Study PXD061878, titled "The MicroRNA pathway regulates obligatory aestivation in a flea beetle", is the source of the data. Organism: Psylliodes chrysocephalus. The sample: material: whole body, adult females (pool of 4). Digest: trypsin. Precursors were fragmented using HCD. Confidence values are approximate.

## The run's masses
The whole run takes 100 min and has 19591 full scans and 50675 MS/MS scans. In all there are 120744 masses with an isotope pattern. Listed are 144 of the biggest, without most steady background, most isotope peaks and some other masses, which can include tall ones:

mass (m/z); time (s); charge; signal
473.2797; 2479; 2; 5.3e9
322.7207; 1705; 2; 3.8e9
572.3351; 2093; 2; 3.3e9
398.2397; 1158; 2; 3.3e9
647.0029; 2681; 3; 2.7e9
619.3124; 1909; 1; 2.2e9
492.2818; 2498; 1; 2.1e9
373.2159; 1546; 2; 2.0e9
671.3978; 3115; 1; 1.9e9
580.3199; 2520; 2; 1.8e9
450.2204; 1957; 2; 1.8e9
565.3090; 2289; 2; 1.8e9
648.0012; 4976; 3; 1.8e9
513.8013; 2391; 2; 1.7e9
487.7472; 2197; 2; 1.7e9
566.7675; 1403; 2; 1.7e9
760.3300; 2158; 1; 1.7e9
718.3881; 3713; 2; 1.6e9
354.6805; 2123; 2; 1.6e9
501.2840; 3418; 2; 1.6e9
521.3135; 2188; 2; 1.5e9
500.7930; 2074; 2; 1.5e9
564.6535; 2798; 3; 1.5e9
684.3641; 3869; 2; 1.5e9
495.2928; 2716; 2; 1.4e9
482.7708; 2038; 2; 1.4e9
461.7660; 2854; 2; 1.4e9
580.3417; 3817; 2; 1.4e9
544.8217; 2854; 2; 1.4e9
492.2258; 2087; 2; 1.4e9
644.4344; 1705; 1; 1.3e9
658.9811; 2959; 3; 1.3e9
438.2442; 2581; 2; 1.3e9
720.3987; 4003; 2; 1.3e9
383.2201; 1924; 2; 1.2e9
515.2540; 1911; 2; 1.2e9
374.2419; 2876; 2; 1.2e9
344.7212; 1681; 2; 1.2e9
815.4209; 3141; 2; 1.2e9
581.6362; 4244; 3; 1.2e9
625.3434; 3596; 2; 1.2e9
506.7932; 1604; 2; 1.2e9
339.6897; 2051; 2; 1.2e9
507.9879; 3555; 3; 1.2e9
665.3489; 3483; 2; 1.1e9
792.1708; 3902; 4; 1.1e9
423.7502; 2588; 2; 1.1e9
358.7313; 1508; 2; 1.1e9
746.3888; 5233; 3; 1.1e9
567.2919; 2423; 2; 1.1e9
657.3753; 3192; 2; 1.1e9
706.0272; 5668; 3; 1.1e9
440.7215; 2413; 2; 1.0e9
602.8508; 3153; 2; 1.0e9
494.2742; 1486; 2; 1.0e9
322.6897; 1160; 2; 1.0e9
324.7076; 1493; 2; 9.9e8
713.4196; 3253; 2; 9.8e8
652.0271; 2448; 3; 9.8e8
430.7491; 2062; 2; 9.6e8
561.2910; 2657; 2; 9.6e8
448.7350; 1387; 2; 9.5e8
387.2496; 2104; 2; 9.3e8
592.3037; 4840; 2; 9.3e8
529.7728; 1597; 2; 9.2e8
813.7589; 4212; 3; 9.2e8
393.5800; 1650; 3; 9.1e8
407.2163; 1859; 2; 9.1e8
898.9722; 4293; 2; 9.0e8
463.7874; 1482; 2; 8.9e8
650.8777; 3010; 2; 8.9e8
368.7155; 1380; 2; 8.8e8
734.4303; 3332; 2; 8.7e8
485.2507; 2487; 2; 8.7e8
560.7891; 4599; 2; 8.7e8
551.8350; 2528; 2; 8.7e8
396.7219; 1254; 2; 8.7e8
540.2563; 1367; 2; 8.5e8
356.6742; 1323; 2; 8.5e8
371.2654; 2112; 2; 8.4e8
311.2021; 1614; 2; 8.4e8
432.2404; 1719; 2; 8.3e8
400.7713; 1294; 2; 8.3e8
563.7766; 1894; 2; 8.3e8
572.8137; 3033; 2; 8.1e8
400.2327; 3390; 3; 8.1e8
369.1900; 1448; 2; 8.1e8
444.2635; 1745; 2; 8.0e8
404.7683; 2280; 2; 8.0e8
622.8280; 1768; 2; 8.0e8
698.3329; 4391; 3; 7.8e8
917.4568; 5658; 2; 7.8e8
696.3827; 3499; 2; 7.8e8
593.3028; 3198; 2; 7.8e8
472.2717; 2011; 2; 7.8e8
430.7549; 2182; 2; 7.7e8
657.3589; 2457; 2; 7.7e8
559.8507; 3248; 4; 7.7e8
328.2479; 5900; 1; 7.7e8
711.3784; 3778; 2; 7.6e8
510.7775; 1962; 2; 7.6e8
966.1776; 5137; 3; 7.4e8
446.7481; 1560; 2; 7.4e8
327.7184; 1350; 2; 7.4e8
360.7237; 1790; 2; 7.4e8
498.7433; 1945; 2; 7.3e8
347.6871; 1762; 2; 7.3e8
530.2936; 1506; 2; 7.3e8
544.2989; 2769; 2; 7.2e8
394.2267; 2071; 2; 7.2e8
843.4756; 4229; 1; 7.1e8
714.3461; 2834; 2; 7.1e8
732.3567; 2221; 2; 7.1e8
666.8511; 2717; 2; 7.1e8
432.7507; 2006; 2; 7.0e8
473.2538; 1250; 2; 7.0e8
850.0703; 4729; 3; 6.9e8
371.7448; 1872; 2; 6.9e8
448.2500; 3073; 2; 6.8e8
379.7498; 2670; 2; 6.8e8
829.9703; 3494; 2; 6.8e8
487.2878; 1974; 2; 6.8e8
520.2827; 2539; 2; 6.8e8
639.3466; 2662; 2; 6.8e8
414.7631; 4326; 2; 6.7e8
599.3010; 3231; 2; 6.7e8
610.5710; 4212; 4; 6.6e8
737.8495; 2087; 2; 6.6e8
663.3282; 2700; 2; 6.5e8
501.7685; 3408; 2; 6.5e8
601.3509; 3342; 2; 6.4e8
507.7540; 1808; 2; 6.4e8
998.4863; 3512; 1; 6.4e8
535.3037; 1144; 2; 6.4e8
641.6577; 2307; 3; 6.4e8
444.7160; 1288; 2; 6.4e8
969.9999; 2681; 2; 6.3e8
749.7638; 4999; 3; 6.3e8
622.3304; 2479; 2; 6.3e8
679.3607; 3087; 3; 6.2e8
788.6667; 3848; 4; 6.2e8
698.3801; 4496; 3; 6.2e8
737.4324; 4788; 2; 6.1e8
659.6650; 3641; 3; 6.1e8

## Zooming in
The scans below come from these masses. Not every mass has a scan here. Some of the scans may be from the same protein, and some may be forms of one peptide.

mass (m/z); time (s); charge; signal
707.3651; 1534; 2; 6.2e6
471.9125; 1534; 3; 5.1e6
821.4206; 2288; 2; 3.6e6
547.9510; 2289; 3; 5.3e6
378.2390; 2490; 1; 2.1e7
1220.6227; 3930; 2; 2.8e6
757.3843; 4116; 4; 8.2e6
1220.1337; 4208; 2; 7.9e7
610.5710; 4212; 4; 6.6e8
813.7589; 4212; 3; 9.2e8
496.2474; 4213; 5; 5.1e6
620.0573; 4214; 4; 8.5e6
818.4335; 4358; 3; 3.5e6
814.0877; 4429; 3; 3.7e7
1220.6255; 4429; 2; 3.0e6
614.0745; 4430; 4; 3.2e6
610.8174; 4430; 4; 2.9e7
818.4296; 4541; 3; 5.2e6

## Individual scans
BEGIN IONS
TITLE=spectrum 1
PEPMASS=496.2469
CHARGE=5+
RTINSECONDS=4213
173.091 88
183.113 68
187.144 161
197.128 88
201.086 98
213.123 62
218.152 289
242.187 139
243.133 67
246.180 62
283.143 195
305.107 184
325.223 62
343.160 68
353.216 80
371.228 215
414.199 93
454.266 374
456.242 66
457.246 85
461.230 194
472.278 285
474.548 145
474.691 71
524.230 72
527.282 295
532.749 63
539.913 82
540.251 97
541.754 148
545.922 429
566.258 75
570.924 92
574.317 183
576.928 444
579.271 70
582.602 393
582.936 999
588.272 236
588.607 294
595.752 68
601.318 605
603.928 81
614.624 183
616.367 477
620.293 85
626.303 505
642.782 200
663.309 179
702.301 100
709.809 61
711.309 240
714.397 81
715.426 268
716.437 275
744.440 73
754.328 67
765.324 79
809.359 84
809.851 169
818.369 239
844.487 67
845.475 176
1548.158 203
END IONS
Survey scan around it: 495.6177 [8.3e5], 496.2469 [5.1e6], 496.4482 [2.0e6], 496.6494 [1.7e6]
Candidate: KLETELQTLHSDLDELLNEAK plus a calcium ion in place of two protons (+37.947 Da), site not determined, 90%
Assigned peaks: 173.091 is internal EA-CO | 201.086 is internal EA | 218.152 is y(2) | 242.187 is b(2) | 243.133 is internal LE | 353.216 is b(3)-H2O | 371.228 is b(3) | 454.266 is b(4)-H2O | 461.230 is y(4) | 472.278 is b(4) | 474.548 is y(12)+++ | 532.749 is y(9)-H2O++ | 541.754 is y(9)++ | 545.922 is y(14)+++ | 574.317 is y(5) | 588.607 is y(15)+++ | 601.318 is b(5) | 626.303 is y(16)+++ | 642.782 is y(11)++ | 702.301 is y(12)-H2O++ | 711.309 is y(12)++ | 714.397 is b(6) | 809.359 is y(14)-H2O++ | 818.369 is y(14)++

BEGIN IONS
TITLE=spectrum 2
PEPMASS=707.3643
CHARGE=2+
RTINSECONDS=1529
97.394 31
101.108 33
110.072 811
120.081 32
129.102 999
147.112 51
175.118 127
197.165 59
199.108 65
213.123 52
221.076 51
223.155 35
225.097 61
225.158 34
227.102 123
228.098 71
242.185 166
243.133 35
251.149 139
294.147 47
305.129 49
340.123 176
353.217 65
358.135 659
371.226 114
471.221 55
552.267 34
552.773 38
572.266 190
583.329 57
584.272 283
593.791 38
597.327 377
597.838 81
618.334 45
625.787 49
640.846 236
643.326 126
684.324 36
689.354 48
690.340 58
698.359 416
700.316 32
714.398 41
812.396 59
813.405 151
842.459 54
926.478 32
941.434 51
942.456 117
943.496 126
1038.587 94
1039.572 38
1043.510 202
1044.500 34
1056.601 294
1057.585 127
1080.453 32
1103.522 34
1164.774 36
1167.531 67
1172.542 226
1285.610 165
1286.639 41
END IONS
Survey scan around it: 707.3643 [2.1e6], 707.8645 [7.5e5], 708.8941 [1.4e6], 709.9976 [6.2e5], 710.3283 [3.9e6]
Against scan 1, this peptide measures about 1063.48 Da lighter. The peaks in common include that scan's b(2), b(3) and b(6).
Candidate: KLETELQTLHSD, 99%
Assigned peaks: 101.108 is a(1) | 110.072 is imm. H | 221.076 is y(2) | 223.155 is internal LH-CO | 225.097 is internal HS | 225.158 is b(2)-NH3 | 242.185 is b(2) | 243.133 is internal LE | 251.149 is internal LH | 340.123 is y(3)-H2O | 353.217 is b(3)-H2O | 358.135 is y(3) | 371.226 is b(3) | 471.221 is y(4) | 572.266 is y(5) | 597.327 is b(10)++ | 640.846 is b(11)++ | 643.326 is y(11)++ | 698.359 is precursor-H2O++ | 700.316 is y(6) | 714.398 is b(6) | 813.405 is y(7) | 842.459 is b(7) | 926.478 is b(8)-NH3 | 942.456 is y(8) | 943.496 is b(8) | 1038.587 is b(9)-H2O | 1039.572 is b(9)-NH3 | 1043.510 is y(9) | 1056.601 is b(9) | 1172.542 is y(10) | 1285.610 is y(11)

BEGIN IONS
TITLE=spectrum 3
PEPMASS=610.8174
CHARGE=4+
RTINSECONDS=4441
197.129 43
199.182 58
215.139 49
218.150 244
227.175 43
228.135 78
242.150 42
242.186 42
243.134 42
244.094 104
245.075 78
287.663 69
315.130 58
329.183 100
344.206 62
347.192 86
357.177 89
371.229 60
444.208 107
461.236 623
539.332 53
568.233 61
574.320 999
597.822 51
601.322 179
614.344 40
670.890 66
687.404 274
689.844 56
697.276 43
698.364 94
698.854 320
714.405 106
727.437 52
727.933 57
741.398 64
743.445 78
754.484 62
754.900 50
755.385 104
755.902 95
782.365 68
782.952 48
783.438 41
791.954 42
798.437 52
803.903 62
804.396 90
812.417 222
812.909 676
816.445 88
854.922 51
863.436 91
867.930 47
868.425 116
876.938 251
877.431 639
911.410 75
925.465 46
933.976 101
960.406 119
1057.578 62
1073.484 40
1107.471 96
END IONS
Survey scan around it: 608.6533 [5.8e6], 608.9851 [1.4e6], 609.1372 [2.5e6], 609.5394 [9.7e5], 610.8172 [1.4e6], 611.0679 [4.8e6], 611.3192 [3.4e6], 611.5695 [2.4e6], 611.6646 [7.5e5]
Relative to scan 1, the neutral mass is about 36.96 Da lighter. Recurring here: scan 1's b(2), b(3), b(5), b(6), y(2), y(4) and y(5).
Candidate: KLETELQ[+0.9840]TLHSDLDELLNEAK, 90%
Assigned peaks: 197.129 is internal TL-H2O | 199.182 is internal LL-CO | 215.139 is internal TL | 218.150 is y(2) | 227.175 is internal LL | 228.135 is internal LN | 242.186 is b(2) | 243.134 is internal LE | 244.094 is internal NE | 245.075 is internal DE | 287.663 is y(5)++ | 315.130 is internal NEA | 329.183 is y(3)-H2O | 344.206 is y(6)++ | 347.192 is y(3) | 357.177 is internal LNE | 371.229 is b(3) | 444.208 is y(4)-NH3 | 461.236 is y(4) | 574.320 is y(5) | 597.822 is b(10)++ | 601.322 is b(5) | 687.404 is y(6) | 689.844 is b(12)-H2O++ | 698.854 is b(12)++ | 714.405 is b(6) | 755.385 is b(13)++ | 798.437 is y(7)-H2O | 803.903 is b(14)-H2O++ | 804.396 is b(14)-NH3++ | 812.909 is b(14)++ | 816.445 is y(7) | 854.922 is y(15)-H2O++ | 868.425 is b(15)-H2O++ | 877.431 is b(15)++ | 925.465 is b(16)-NH3++ | 933.976 is b(16)++ | 1057.578 is b(9)

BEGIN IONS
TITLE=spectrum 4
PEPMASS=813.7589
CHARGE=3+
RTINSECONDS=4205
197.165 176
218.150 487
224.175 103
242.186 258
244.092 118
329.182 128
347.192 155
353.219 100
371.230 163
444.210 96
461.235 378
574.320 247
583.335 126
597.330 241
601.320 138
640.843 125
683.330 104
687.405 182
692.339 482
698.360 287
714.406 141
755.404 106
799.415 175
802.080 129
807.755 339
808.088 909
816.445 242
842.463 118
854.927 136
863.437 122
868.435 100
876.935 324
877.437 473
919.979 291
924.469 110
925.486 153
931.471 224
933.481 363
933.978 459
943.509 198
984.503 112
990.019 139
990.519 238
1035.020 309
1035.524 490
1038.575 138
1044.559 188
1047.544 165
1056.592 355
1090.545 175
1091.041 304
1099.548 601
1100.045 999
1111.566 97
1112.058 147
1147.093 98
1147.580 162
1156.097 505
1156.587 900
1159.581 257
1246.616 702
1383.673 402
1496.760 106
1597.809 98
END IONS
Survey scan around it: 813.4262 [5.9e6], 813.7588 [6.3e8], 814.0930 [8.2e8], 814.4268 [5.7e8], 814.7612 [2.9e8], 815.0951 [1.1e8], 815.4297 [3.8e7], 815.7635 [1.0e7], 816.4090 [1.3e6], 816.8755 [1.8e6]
Against scan 3, this peptide measures about 0.99 Da lighter. Shared peaks include scan 3's b(5), b(6), y(2), y(3), y(4), y(5), y(6) and y(7). Moved by the same mass, divided by the ion's charge: scan 3's b(9) to 1056.592, b(10)++ to 597.330, b(12)++ to 698.360, b(15)++ to 876.935, b(16)++ to 933.481.
Candidate: KLETELQTLHSDLDELLNEAK, 99%
Assigned peaks: 218.150 is y(2) | 224.175 is b(2)-H2O | 242.186 is b(2) | 244.092 is internal NE | 329.182 is y(3)-H2O | 347.192 is y(3) | 353.219 is b(3)-H2O | 371.230 is b(3) | 444.210 is y(4)-NH3 | 461.235 is y(4) | 574.320 is y(5) | 597.330 is b(10)++ | 601.320 is b(5) | 640.843 is b(11)++ | 683.330 is y(12)-H2O++ | 687.405 is y(6) | 692.339 is y(12)++ | 698.360 is b(12)++ | 714.406 is b(6) | 799.415 is y(14)++ | 807.755 is precursor-H2O+++ | 808.088 is precursor-NH3+++ | 816.445 is y(7) | 842.463 is b(7) | 854.927 is y(15)-NH3++ | 863.437 is y(15)++ | 876.935 is b(15)++ | 877.437 is b(15)++ 13C | 919.979 is y(16)++ | 924.469 is b(16)-H2O++ | 931.471 is y(8) | 933.481 is b(16)++ | 933.978 is b(16)++ 13C | 943.509 is b(8) | 984.503 is y(17)++ | 990.019 is b(17)++ | 990.519 is b(17)++ 13C | 1035.020 is y(18)++ | 1035.524 is y(18)++ 13C | 1038.575 is b(9)-H2O | 1044.559 is y(9) | 1056.592 is b(9) | 1090.545 is y(19)-H2O++ | 1091.041 is y(19)-NH3++ | 1099.548 is y(19)++ | 1100.045 is y(19)++ 13C | 1111.566 is b(19)++ | 1112.058 is b(19)++ 13C | 1147.093 is b(20)++ | 1147.580 is y(20)-NH3++ | 1156.097 is y(20)++ | 1159.581 is y(10) | 1246.616 is y(11) | 1383.673 is y(12) | 1496.760 is y(13) | 1597.809 is y(14)

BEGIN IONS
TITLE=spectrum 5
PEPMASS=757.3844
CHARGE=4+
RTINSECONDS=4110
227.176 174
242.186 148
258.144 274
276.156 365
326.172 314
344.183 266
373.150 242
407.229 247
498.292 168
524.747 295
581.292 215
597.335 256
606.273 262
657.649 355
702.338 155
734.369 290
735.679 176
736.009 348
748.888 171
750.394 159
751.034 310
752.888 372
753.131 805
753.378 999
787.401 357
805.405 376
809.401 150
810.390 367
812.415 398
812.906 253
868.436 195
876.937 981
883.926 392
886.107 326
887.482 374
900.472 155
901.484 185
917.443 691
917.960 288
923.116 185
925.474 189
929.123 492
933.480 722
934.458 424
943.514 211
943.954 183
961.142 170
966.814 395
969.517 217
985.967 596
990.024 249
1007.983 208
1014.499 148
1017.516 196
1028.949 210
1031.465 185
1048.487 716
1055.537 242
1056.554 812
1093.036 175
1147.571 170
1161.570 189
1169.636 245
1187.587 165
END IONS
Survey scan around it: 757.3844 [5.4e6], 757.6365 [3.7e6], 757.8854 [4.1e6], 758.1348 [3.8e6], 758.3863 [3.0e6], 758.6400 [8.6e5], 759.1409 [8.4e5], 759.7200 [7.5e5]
Against scan 4, this peptide measures about 587.25 Da heavier. Recurring here: that scan's b(2), b(8), b(10)++, b(15)++, b(16)++ and b(17)++. Moved by the same mass, divided by the ion's charge: that scan's y(2) to 805.405 (y(7) here), y(3) to 934.458 (y(8) here), y(4) to 1048.487 (y(9) here), y(5) to 1161.570 (y(10) here), y(12)++ to 985.967 (y(17)++ here).
Candidate: KLETELQTLHSDLDELLNEAKNSEEK, 99%
Assigned peaks: 227.176 is internal LL | 242.186 is b(2) | 258.144 is y(2)-H2O | 276.156 is y(2) | 326.172 is internal LET-H2O | 344.183 is internal LET | 524.747 is y(9)++ | 581.292 is y(10)++ | 597.335 is b(10)++ | 606.273 is y(5) | 657.649 is y(17)+++ | 734.369 is y(6) | 752.888 is precursor-H2O++++ | 753.131 is precursor-NH3++++ | 753.378 is precursor-NH3++++ 13C | 787.401 is y(7)-H2O | 805.405 is y(7) | 809.401 is y(21)+++ | 812.415 is b(14)++ | 868.436 is b(15)-NH3++ | 876.937 is b(15)++ | 886.107 is y(23)+++ | 917.443 is y(16)++ | 929.123 is y(24)+++ | 933.480 is b(16)++ | 934.458 is y(8) | 943.514 is b(8) | 966.814 is y(25)+++ | 985.967 is y(17)++ | 990.024 is b(17)++ | 1031.465 is y(9)-NH3 | 1048.487 is y(9) | 1093.036 is y(19)++ | 1161.570 is y(10)

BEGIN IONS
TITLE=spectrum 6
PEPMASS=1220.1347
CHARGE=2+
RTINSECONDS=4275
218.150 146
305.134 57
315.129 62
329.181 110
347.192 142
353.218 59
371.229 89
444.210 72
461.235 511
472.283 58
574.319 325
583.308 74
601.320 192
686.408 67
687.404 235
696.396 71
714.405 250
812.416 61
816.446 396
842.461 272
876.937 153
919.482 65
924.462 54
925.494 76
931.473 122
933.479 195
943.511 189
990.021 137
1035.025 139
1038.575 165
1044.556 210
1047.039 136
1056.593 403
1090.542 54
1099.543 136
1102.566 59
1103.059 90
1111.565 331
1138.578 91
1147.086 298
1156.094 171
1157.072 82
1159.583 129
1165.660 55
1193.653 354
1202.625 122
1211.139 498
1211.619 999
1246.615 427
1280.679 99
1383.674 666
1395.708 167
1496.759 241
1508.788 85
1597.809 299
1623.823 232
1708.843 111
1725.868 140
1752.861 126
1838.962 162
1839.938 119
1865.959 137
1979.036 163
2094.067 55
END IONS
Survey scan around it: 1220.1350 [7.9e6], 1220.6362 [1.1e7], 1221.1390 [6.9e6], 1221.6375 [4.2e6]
Same neutral mass as scan 4, in a different charge state. Recurring here: that scan's y(10), y(11), y(12), y(13), y(14), y(18)++, y(19)++ and y(20)++.
Candidate: KLETELQTLHSDLDELLNEAK, 99%
Assigned peaks: 218.150 is y(2) | 315.129 is internal NEA | 329.181 is y(3)-H2O | 347.192 is y(3) | 353.218 is b(3)-H2O | 371.229 is b(3) | 444.210 is y(4)-NH3 | 461.235 is y(4) | 574.319 is y(5) | 583.308 is b(5)-H2O | 601.320 is b(5) | 686.408 is a(6) | 687.404 is y(6) | 696.396 is b(6)-H2O | 714.405 is b(6) | 812.416 is b(14)++ | 816.446 is y(7) | 842.461 is b(7) | 876.937 is b(15)++ | 925.494 is b(8)-H2O | 931.473 is y(8) | 933.479 is b(16)++ | 943.511 is b(8) | 990.021 is b(17)++ | 1035.025 is y(18)++ | 1038.575 is b(9)-H2O | 1044.556 is y(9) | 1047.039 is b(18)++ | 1056.593 is b(9) | 1090.542 is y(19)-H2O++ | 1099.543 is y(19)++ | 1102.566 is b(19)-H2O++ | 1103.059 is b(19)-NH3++ | 1111.565 is b(19)++ | 1138.578 is b(20)-NH3++ | 1147.086 is b(20)++ | 1156.094 is y(20)++ | 1159.583 is y(10) | 1165.660 is a(10) | 1193.653 is b(10) | 1211.139 is precursor-H2O++ | 1211.619 is precursor-NH3++ | 1246.615 is y(11) | 1280.679 is b(11) | 1383.674 is y(12) | 1395.708 is b(12) | 1496.759 is y(13) | 1508.788 is b(13) | 1597.809 is y(14) | 1623.823 is b(14) | 1708.843 is y(15)-NH3 | 1725.868 is y(15) | 1752.861 is b(15) | 1838.962 is y(16) | 1865.959 is b(16) | 1979.036 is b(17)

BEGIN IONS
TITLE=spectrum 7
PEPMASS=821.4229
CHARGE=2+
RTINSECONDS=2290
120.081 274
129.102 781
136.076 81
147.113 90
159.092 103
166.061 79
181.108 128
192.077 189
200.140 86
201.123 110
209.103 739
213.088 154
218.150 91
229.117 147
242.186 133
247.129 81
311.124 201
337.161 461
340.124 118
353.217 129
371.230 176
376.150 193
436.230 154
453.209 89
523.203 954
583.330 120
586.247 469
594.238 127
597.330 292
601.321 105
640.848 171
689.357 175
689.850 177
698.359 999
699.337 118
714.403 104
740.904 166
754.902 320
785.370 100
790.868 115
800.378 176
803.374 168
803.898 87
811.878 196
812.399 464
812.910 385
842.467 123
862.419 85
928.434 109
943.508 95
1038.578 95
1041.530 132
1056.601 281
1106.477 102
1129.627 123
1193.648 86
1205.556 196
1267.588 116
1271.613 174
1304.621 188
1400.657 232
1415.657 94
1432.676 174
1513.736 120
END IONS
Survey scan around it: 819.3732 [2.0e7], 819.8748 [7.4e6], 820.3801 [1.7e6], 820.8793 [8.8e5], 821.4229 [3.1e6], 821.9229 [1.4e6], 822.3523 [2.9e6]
Against scan 2, this peptide measures about 228.12 Da heavier. Recurring here: scan 2's b(2), b(3), b(6), b(7), b(8), b(9), b(10)++ and b(11)++. Shifted by that mass: that scan's y(3) to 586.247 (y(5) here), y(4) to 699.337 (y(6) here), y(5) to 800.378 (y(7) here), y(6) to 928.434 (y(8) here), y(7) to 1041.530 (y(9) here).
Candidate: KLETELQTLHSDLD, 99%
Assigned peaks: 229.117 is y(2)-H2O | 242.186 is b(2) | 247.129 is y(2) | 340.124 is internal HSD | 353.217 is b(3)-H2O | 371.230 is b(3) | 453.209 is internal LHSD | 586.247 is y(5) | 597.330 is b(10)++ | 601.321 is b(5) | 640.848 is b(11)++ | 689.357 is b(12)-H2O++ | 689.850 is b(12)-NH3++ | 698.359 is b(12)++ | 699.337 is y(6) | 714.403 is b(6) | 754.902 is b(13)++ | 800.378 is y(7) | 812.910 is precursor-NH3++ | 842.467 is b(7) | 928.434 is y(8) | 943.508 is b(8) | 1038.578 is b(9)-H2O | 1041.530 is y(9) | 1056.601 is b(9) | 1193.648 is b(10) | 1271.613 is y(11) | 1400.657 is y(12) | 1513.736 is y(13)

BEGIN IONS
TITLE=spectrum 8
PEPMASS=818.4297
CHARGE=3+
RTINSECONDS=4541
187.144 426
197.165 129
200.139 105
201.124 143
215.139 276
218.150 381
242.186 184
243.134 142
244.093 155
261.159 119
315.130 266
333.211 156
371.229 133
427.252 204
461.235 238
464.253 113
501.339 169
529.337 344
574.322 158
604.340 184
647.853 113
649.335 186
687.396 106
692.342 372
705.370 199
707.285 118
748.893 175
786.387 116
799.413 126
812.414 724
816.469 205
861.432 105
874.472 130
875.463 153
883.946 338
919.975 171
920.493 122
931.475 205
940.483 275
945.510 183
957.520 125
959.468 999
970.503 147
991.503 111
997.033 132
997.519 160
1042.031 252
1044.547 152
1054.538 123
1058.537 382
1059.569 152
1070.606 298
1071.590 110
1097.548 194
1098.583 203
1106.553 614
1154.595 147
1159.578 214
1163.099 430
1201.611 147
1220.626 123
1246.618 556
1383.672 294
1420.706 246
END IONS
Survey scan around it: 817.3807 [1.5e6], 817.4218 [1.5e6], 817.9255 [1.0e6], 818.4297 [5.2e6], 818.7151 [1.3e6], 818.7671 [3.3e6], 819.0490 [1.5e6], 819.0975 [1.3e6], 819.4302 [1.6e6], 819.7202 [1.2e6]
Compared with scan 4, the neutral mass is about 14.01 Da heavier. The peaks in common include scan 4's y(8), y(9), y(10), y(11), y(12), y(12)++, y(14)++ and y(16)++. Shifted by that mass, divided by the ion's charge: that scan's b(8) to 957.520, b(9) to 1070.606, b(10)++ to 604.340, b(11)++ to 647.853, b(12)++ to 705.370.
Candidate: KLETE[+14.0157]LQTLHSDLDELLNEAK, 90%
Assigned peaks: 187.144 is internal TL-CO | 200.139 is y(2)-H2O | 201.124 is y(2)-NH3 | 215.139 is internal TL | 218.150 is y(2) | 242.186 is b(2) | 243.134 is internal LE | 244.093 is internal NE | 315.130 is internal NEA | 371.229 is b(3) | 461.235 is y(4) | 574.322 is y(5) | 604.340 is b(10)++ | 647.853 is b(11)++ | 687.396 is y(6) | 692.342 is y(12)++ | 705.370 is b(12)++ | 748.893 is y(13)++ | 799.413 is y(14)++ | 812.414 is precursor-H2O+++ | 883.946 is b(15)++ | 919.975 is y(16)++ | 931.475 is y(8) | 940.483 is b(16)++ | 957.520 is b(8) | 991.503 is y(17)++ | 997.033 is b(17)++ | 1042.031 is y(18)++ | 1044.547 is y(9) | 1070.606 is b(9) | 1097.548 is y(19)-H2O++ | 1106.553 is y(19)++ | 1154.595 is y(20)-NH3++ | 1159.578 is y(10) | 1163.099 is y(20)++ | 1246.618 is y(11) | 1383.672 is y(12)

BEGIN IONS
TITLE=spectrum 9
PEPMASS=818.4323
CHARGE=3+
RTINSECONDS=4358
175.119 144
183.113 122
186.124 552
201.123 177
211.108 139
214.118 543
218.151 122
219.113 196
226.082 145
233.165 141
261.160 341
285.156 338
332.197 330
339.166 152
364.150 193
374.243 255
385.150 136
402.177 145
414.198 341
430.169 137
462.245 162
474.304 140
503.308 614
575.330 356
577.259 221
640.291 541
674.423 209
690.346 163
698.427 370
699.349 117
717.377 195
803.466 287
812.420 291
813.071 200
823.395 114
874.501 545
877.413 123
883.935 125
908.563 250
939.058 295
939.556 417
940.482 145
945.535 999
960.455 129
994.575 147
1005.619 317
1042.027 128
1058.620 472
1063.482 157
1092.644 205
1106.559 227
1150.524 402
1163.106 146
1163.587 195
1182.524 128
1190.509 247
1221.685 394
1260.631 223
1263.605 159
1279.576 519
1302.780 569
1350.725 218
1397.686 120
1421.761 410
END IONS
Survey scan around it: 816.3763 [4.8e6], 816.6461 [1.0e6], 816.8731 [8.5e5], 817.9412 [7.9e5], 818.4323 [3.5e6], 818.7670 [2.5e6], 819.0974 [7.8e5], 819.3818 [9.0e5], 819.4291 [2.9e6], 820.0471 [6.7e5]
Candidate: KLETELQTLHSDLDE[+14.0157]LLNEAK, 25%; or KLETELQTLHSD[+14.0157]LDELLNEAK, 5%; or KLETELQTLHSDLD[+14.0157]ELLNEAK, 5%; or other, 65%
Assigned peaks, taking the likeliest candidate: 201.123 is y(2)-NH3 | 218.151 is y(2) | 690.346 is y(12)-H2O++ | 699.349 is y(12)++ | 812.420 is b(14)++ | 883.935 is b(15)++ | 940.482 is b(16)++ | 1042.027 is y(18)++ | 1106.559 is y(19)++ | 1163.106 is y(20)++ | 1260.631 is y(11) | 1397.686 is y(12)

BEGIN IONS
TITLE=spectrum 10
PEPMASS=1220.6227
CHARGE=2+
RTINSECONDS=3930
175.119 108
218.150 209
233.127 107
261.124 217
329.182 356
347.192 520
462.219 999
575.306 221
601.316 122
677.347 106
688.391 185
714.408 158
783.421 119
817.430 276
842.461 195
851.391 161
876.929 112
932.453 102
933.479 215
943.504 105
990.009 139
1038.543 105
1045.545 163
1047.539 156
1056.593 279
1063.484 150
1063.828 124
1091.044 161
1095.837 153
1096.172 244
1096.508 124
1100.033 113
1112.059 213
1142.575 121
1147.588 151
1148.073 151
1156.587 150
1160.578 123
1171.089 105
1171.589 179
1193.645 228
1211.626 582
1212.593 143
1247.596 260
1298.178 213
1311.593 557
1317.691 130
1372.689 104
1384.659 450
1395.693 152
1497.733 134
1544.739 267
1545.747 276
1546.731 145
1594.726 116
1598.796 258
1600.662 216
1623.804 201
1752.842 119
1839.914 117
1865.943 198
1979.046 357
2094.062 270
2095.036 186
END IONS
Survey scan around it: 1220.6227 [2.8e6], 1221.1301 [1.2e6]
The same neutral mass as scan 3, at another charge, but 9 min earlier. A modification may sit on another residue here, which would move the fragments between the two sites. The peaks in common include scan 3's b(5), b(6), y(2) and y(3).
Candidate: KLETELQTLHSDLDELLN[+0.9840]EAK, 99%
Assigned peaks: 218.150 is y(2) | 329.182 is y(3)-H2O | 347.192 is y(3) | 462.219 is y(4) | 575.306 is y(5) | 601.316 is b(5) | 688.391 is y(6) | 714.408 is b(6) | 817.430 is y(7) | 842.461 is b(7) | 876.929 is b(15)++ | 932.453 is y(8) | 933.479 is b(16)++ | 943.504 is b(8) | 990.009 is b(17)++ | 1038.543 is b(18)-H2O++ | 1045.545 is y(9) | 1047.539 is b(18)++ | 1056.593 is b(9) | 1091.044 is y(19)-H2O++ | 1100.033 is y(19)++ | 1112.059 is b(19)++ | 1142.575 is y(10)-H2O | 1147.588 is b(20)++ | 1148.073 is y(20)-NH3++ | 1156.587 is y(20)++ | 1160.578 is y(10) | 1193.645 is b(10) | 1211.626 is precursor-H2O++ | 1247.596 is y(11) | 1384.659 is y(12) | 1395.693 is b(12) | 1497.733 is y(13) | 1598.796 is y(14) | 1623.804 is b(14) | 1752.842 is b(15) | 1839.914 is y(16) | 1865.943 is b(16) | 1979.046 is b(17) | 2094.062 is b(18)

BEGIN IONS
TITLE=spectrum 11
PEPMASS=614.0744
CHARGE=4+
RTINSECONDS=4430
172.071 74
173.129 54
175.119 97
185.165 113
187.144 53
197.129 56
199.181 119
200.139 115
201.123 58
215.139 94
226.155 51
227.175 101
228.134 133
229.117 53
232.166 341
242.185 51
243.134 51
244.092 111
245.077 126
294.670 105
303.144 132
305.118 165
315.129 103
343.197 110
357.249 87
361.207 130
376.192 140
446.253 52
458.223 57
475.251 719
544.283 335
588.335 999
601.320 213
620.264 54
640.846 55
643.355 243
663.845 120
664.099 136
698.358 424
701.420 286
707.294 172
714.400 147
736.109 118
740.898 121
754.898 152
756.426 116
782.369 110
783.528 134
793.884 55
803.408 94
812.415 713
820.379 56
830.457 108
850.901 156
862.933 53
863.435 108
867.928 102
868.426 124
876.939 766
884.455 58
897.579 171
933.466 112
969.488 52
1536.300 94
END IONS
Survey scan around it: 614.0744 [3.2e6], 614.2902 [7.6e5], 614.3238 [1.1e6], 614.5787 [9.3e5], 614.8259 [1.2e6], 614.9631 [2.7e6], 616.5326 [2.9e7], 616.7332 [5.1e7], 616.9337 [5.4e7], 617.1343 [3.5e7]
Compared with scan 4, the neutral mass is about 14.01 Da heavier. The peaks in common include that scan's b(2), b(5), b(6), b(11)++, b(12)++, b(15)++ and b(16)++. Shifted by that mass: scan 4's y(3) to 361.207, y(4) to 475.251, y(5) to 588.335, y(6) to 701.420, y(7) to 830.457.
Candidate: KLETELQTLHSDLDELLNE[+14.0157]AK, 70%; or KLETELQTLHSDLDELLNEAK[+14.0157], 10%; or other, 20%
Assigned peaks, taking the likeliest candidate: 187.144 is internal TL-CO | 197.129 is internal TL-H2O | 199.181 is internal LL-CO | 200.139 is y(2)-H2O | 201.123 is y(2)-NH3 | 215.139 is internal TL | 227.175 is internal LL | 228.134 is internal LN | 229.117 is internal DL | 242.185 is b(2) | 243.134 is internal LE | 245.077 is internal DE | 294.670 is y(5)++ | 343.197 is y(3)-H2O | 361.207 is y(3) | 458.223 is y(4)-NH3 | 475.251 is y(4) | 588.335 is y(5) | 601.320 is b(5) | 640.846 is b(11)++ | 698.358 is b(12)++ | 701.420 is y(6) | 714.400 is b(6) | 754.898 is b(13)++ | 803.408 is b(14)-H2O++ | 812.415 is b(14)++ | 830.457 is y(7) | 867.928 is b(15)-H2O++ | 868.426 is b(15)-NH3++ | 876.939 is b(15)++ | 933.466 is b(16)++

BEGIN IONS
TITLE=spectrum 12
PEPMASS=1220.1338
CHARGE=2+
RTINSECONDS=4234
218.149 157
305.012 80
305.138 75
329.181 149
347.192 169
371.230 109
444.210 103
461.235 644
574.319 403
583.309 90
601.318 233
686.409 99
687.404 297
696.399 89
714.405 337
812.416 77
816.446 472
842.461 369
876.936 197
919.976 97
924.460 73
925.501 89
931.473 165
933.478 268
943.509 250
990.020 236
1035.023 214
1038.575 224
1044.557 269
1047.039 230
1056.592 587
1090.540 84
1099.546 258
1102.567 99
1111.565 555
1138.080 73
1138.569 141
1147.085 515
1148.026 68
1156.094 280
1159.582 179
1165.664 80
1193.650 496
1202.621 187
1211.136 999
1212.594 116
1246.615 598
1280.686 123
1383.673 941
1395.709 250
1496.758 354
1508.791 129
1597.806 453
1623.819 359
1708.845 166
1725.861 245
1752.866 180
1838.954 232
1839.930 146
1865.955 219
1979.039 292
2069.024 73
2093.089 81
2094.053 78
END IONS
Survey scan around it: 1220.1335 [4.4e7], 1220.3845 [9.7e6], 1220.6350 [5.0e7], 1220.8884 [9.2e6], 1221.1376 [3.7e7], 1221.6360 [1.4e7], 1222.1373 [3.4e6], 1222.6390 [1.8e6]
Same precursor as scan 6. Shared peaks include scan 6's y(12), y(13), y(14), y(15), y(16), y(18)++, y(19)++ and y(20)++.
Candidate: KLETELQTLHSDLDELLNEAK, 99%
Assigned peaks: 218.149 is y(2) | 329.181 is y(3)-H2O | 347.192 is y(3) | 371.230 is b(3) | 444.210 is y(4)-NH3 | 461.235 is y(4) | 574.319 is y(5) | 583.309 is b(5)-H2O | 601.318 is b(5) | 686.409 is a(6) | 687.404 is y(6) | 696.399 is b(6)-H2O | 714.405 is b(6) | 812.416 is b(14)++ | 816.446 is y(7) | 842.461 is b(7) | 876.936 is b(15)++ | 919.976 is y(16)++ | 925.501 is b(8)-H2O | 931.473 is y(8) | 933.478 is b(16)++ | 943.509 is b(8) | 990.020 is b(17)++ | 1035.023 is y(18)++ | 1038.575 is b(9)-H2O | 1044.557 is y(9) | 1047.039 is b(18)++ | 1056.592 is b(9) | 1090.540 is y(19)-H2O++ | 1099.546 is y(19)++ | 1102.567 is b(19)-H2O++ | 1111.565 is b(19)++ | 1138.080 is b(20)-H2O++ | 1138.569 is b(20)-NH3++ | 1147.085 is b(20)++ | 1156.094 is y(20)++ | 1159.582 is y(10) | 1165.664 is a(10) | 1193.650 is b(10) | 1211.136 is precursor-H2O++ | 1246.615 is y(11) | 1280.686 is b(11) | 1383.673 is y(12) | 1395.709 is b(12) | 1496.758 is y(13) | 1508.791 is b(13) | 1597.806 is y(14) | 1623.819 is b(14) | 1708.845 is y(15)-NH3 | 1725.861 is y(15) | 1752.866 is b(15) | 1838.954 is y(16) | 1865.955 is b(16) | 1979.039 is b(17) | 2069.024 is y(18) | 2093.089 is b(18)

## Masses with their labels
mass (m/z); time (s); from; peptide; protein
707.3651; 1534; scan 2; KLETELQTLHSD; Myosin heavy chain, muscle (A0A9P0CBR1)
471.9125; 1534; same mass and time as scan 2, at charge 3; KLETELQTLHSD; Myosin heavy chain, muscle (A0A9P0CBR1)
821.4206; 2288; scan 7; KLETELQTLHSDLD; Myosin heavy chain, muscle (A0A9P0CBR1)
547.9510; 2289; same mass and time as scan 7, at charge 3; KLETELQTLHSDLD; Myosin heavy chain, muscle (A0A9P0CBR1)
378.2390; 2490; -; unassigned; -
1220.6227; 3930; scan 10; KLETELQTLHSDLDELLN[+0.9840]EAK; Myosin heavy chain, muscle (A0A9P0CBR1)
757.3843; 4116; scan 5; KLETELQTLHSDLDELLNEAKNSEEK; Myosin heavy chain, muscle (A0A9P0CBR1)
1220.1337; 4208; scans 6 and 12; KLETELQTLHSDLDELLNEAK; Myosin heavy chain, muscle (A0A9P0CBR1)
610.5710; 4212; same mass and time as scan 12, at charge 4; KLETELQTLHSDLDELLNEAK; Myosin heavy chain, muscle (A0A9P0CBR1)
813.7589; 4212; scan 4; KLETELQTLHSDLDELLNEAK; Myosin heavy chain, muscle (A0A9P0CBR1)
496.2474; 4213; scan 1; KLETELQTLHSDLDELLNEAK + a calcium ion in place of two protons (+37.947 Da) (site open); Myosin heavy chain, muscle (A0A9P0CBR1)
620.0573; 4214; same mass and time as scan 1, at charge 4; KLETELQTLHSDLDELLNEAK with a calcium ion in place of two protons (+37.947 Da) (unlocalised); Myosin heavy chain, muscle (A0A9P0CBR1)
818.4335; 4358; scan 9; KLETELQTLHSDLDE[+14.0157]LLNEAK (only a guess); Myosin heavy chain, muscle (A0A9P0CBR1), if the peptide is right
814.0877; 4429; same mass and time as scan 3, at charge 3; KLETELQ[+0.9840]TLHSDLDELLNEAK; Myosin heavy chain, muscle (A0A9P0CBR1)
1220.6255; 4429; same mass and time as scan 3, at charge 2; KLETELQ[+0.9840]TLHSDLDELLNEAK; Myosin heavy chain, muscle (A0A9P0CBR1)
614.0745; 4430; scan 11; KLETELQTLHSDLDELLNE[+14.0157]AK (site uncertain); Myosin heavy chain, muscle (A0A9P0CBR1)
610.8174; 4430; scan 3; KLETELQ[+0.9840]TLHSDLDELLNEAK; Myosin heavy chain, muscle (A0A9P0CBR1)
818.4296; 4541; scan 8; KLETE[+14.0157]LQTLHSDLDELLNEAK; Myosin heavy chain, muscle (A0A9P0CBR1)

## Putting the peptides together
- Scans 1, 2, 3, 4, 5, 6, 7, 8, 10, 11 and 12: 4 peptides of Myosin heavy chain, muscle (PSYICH_LOCUS1747, A0A9P0CBR1). These scans cover residues 1726-1751 of its 1962 residues. Scan 9 may belong here too.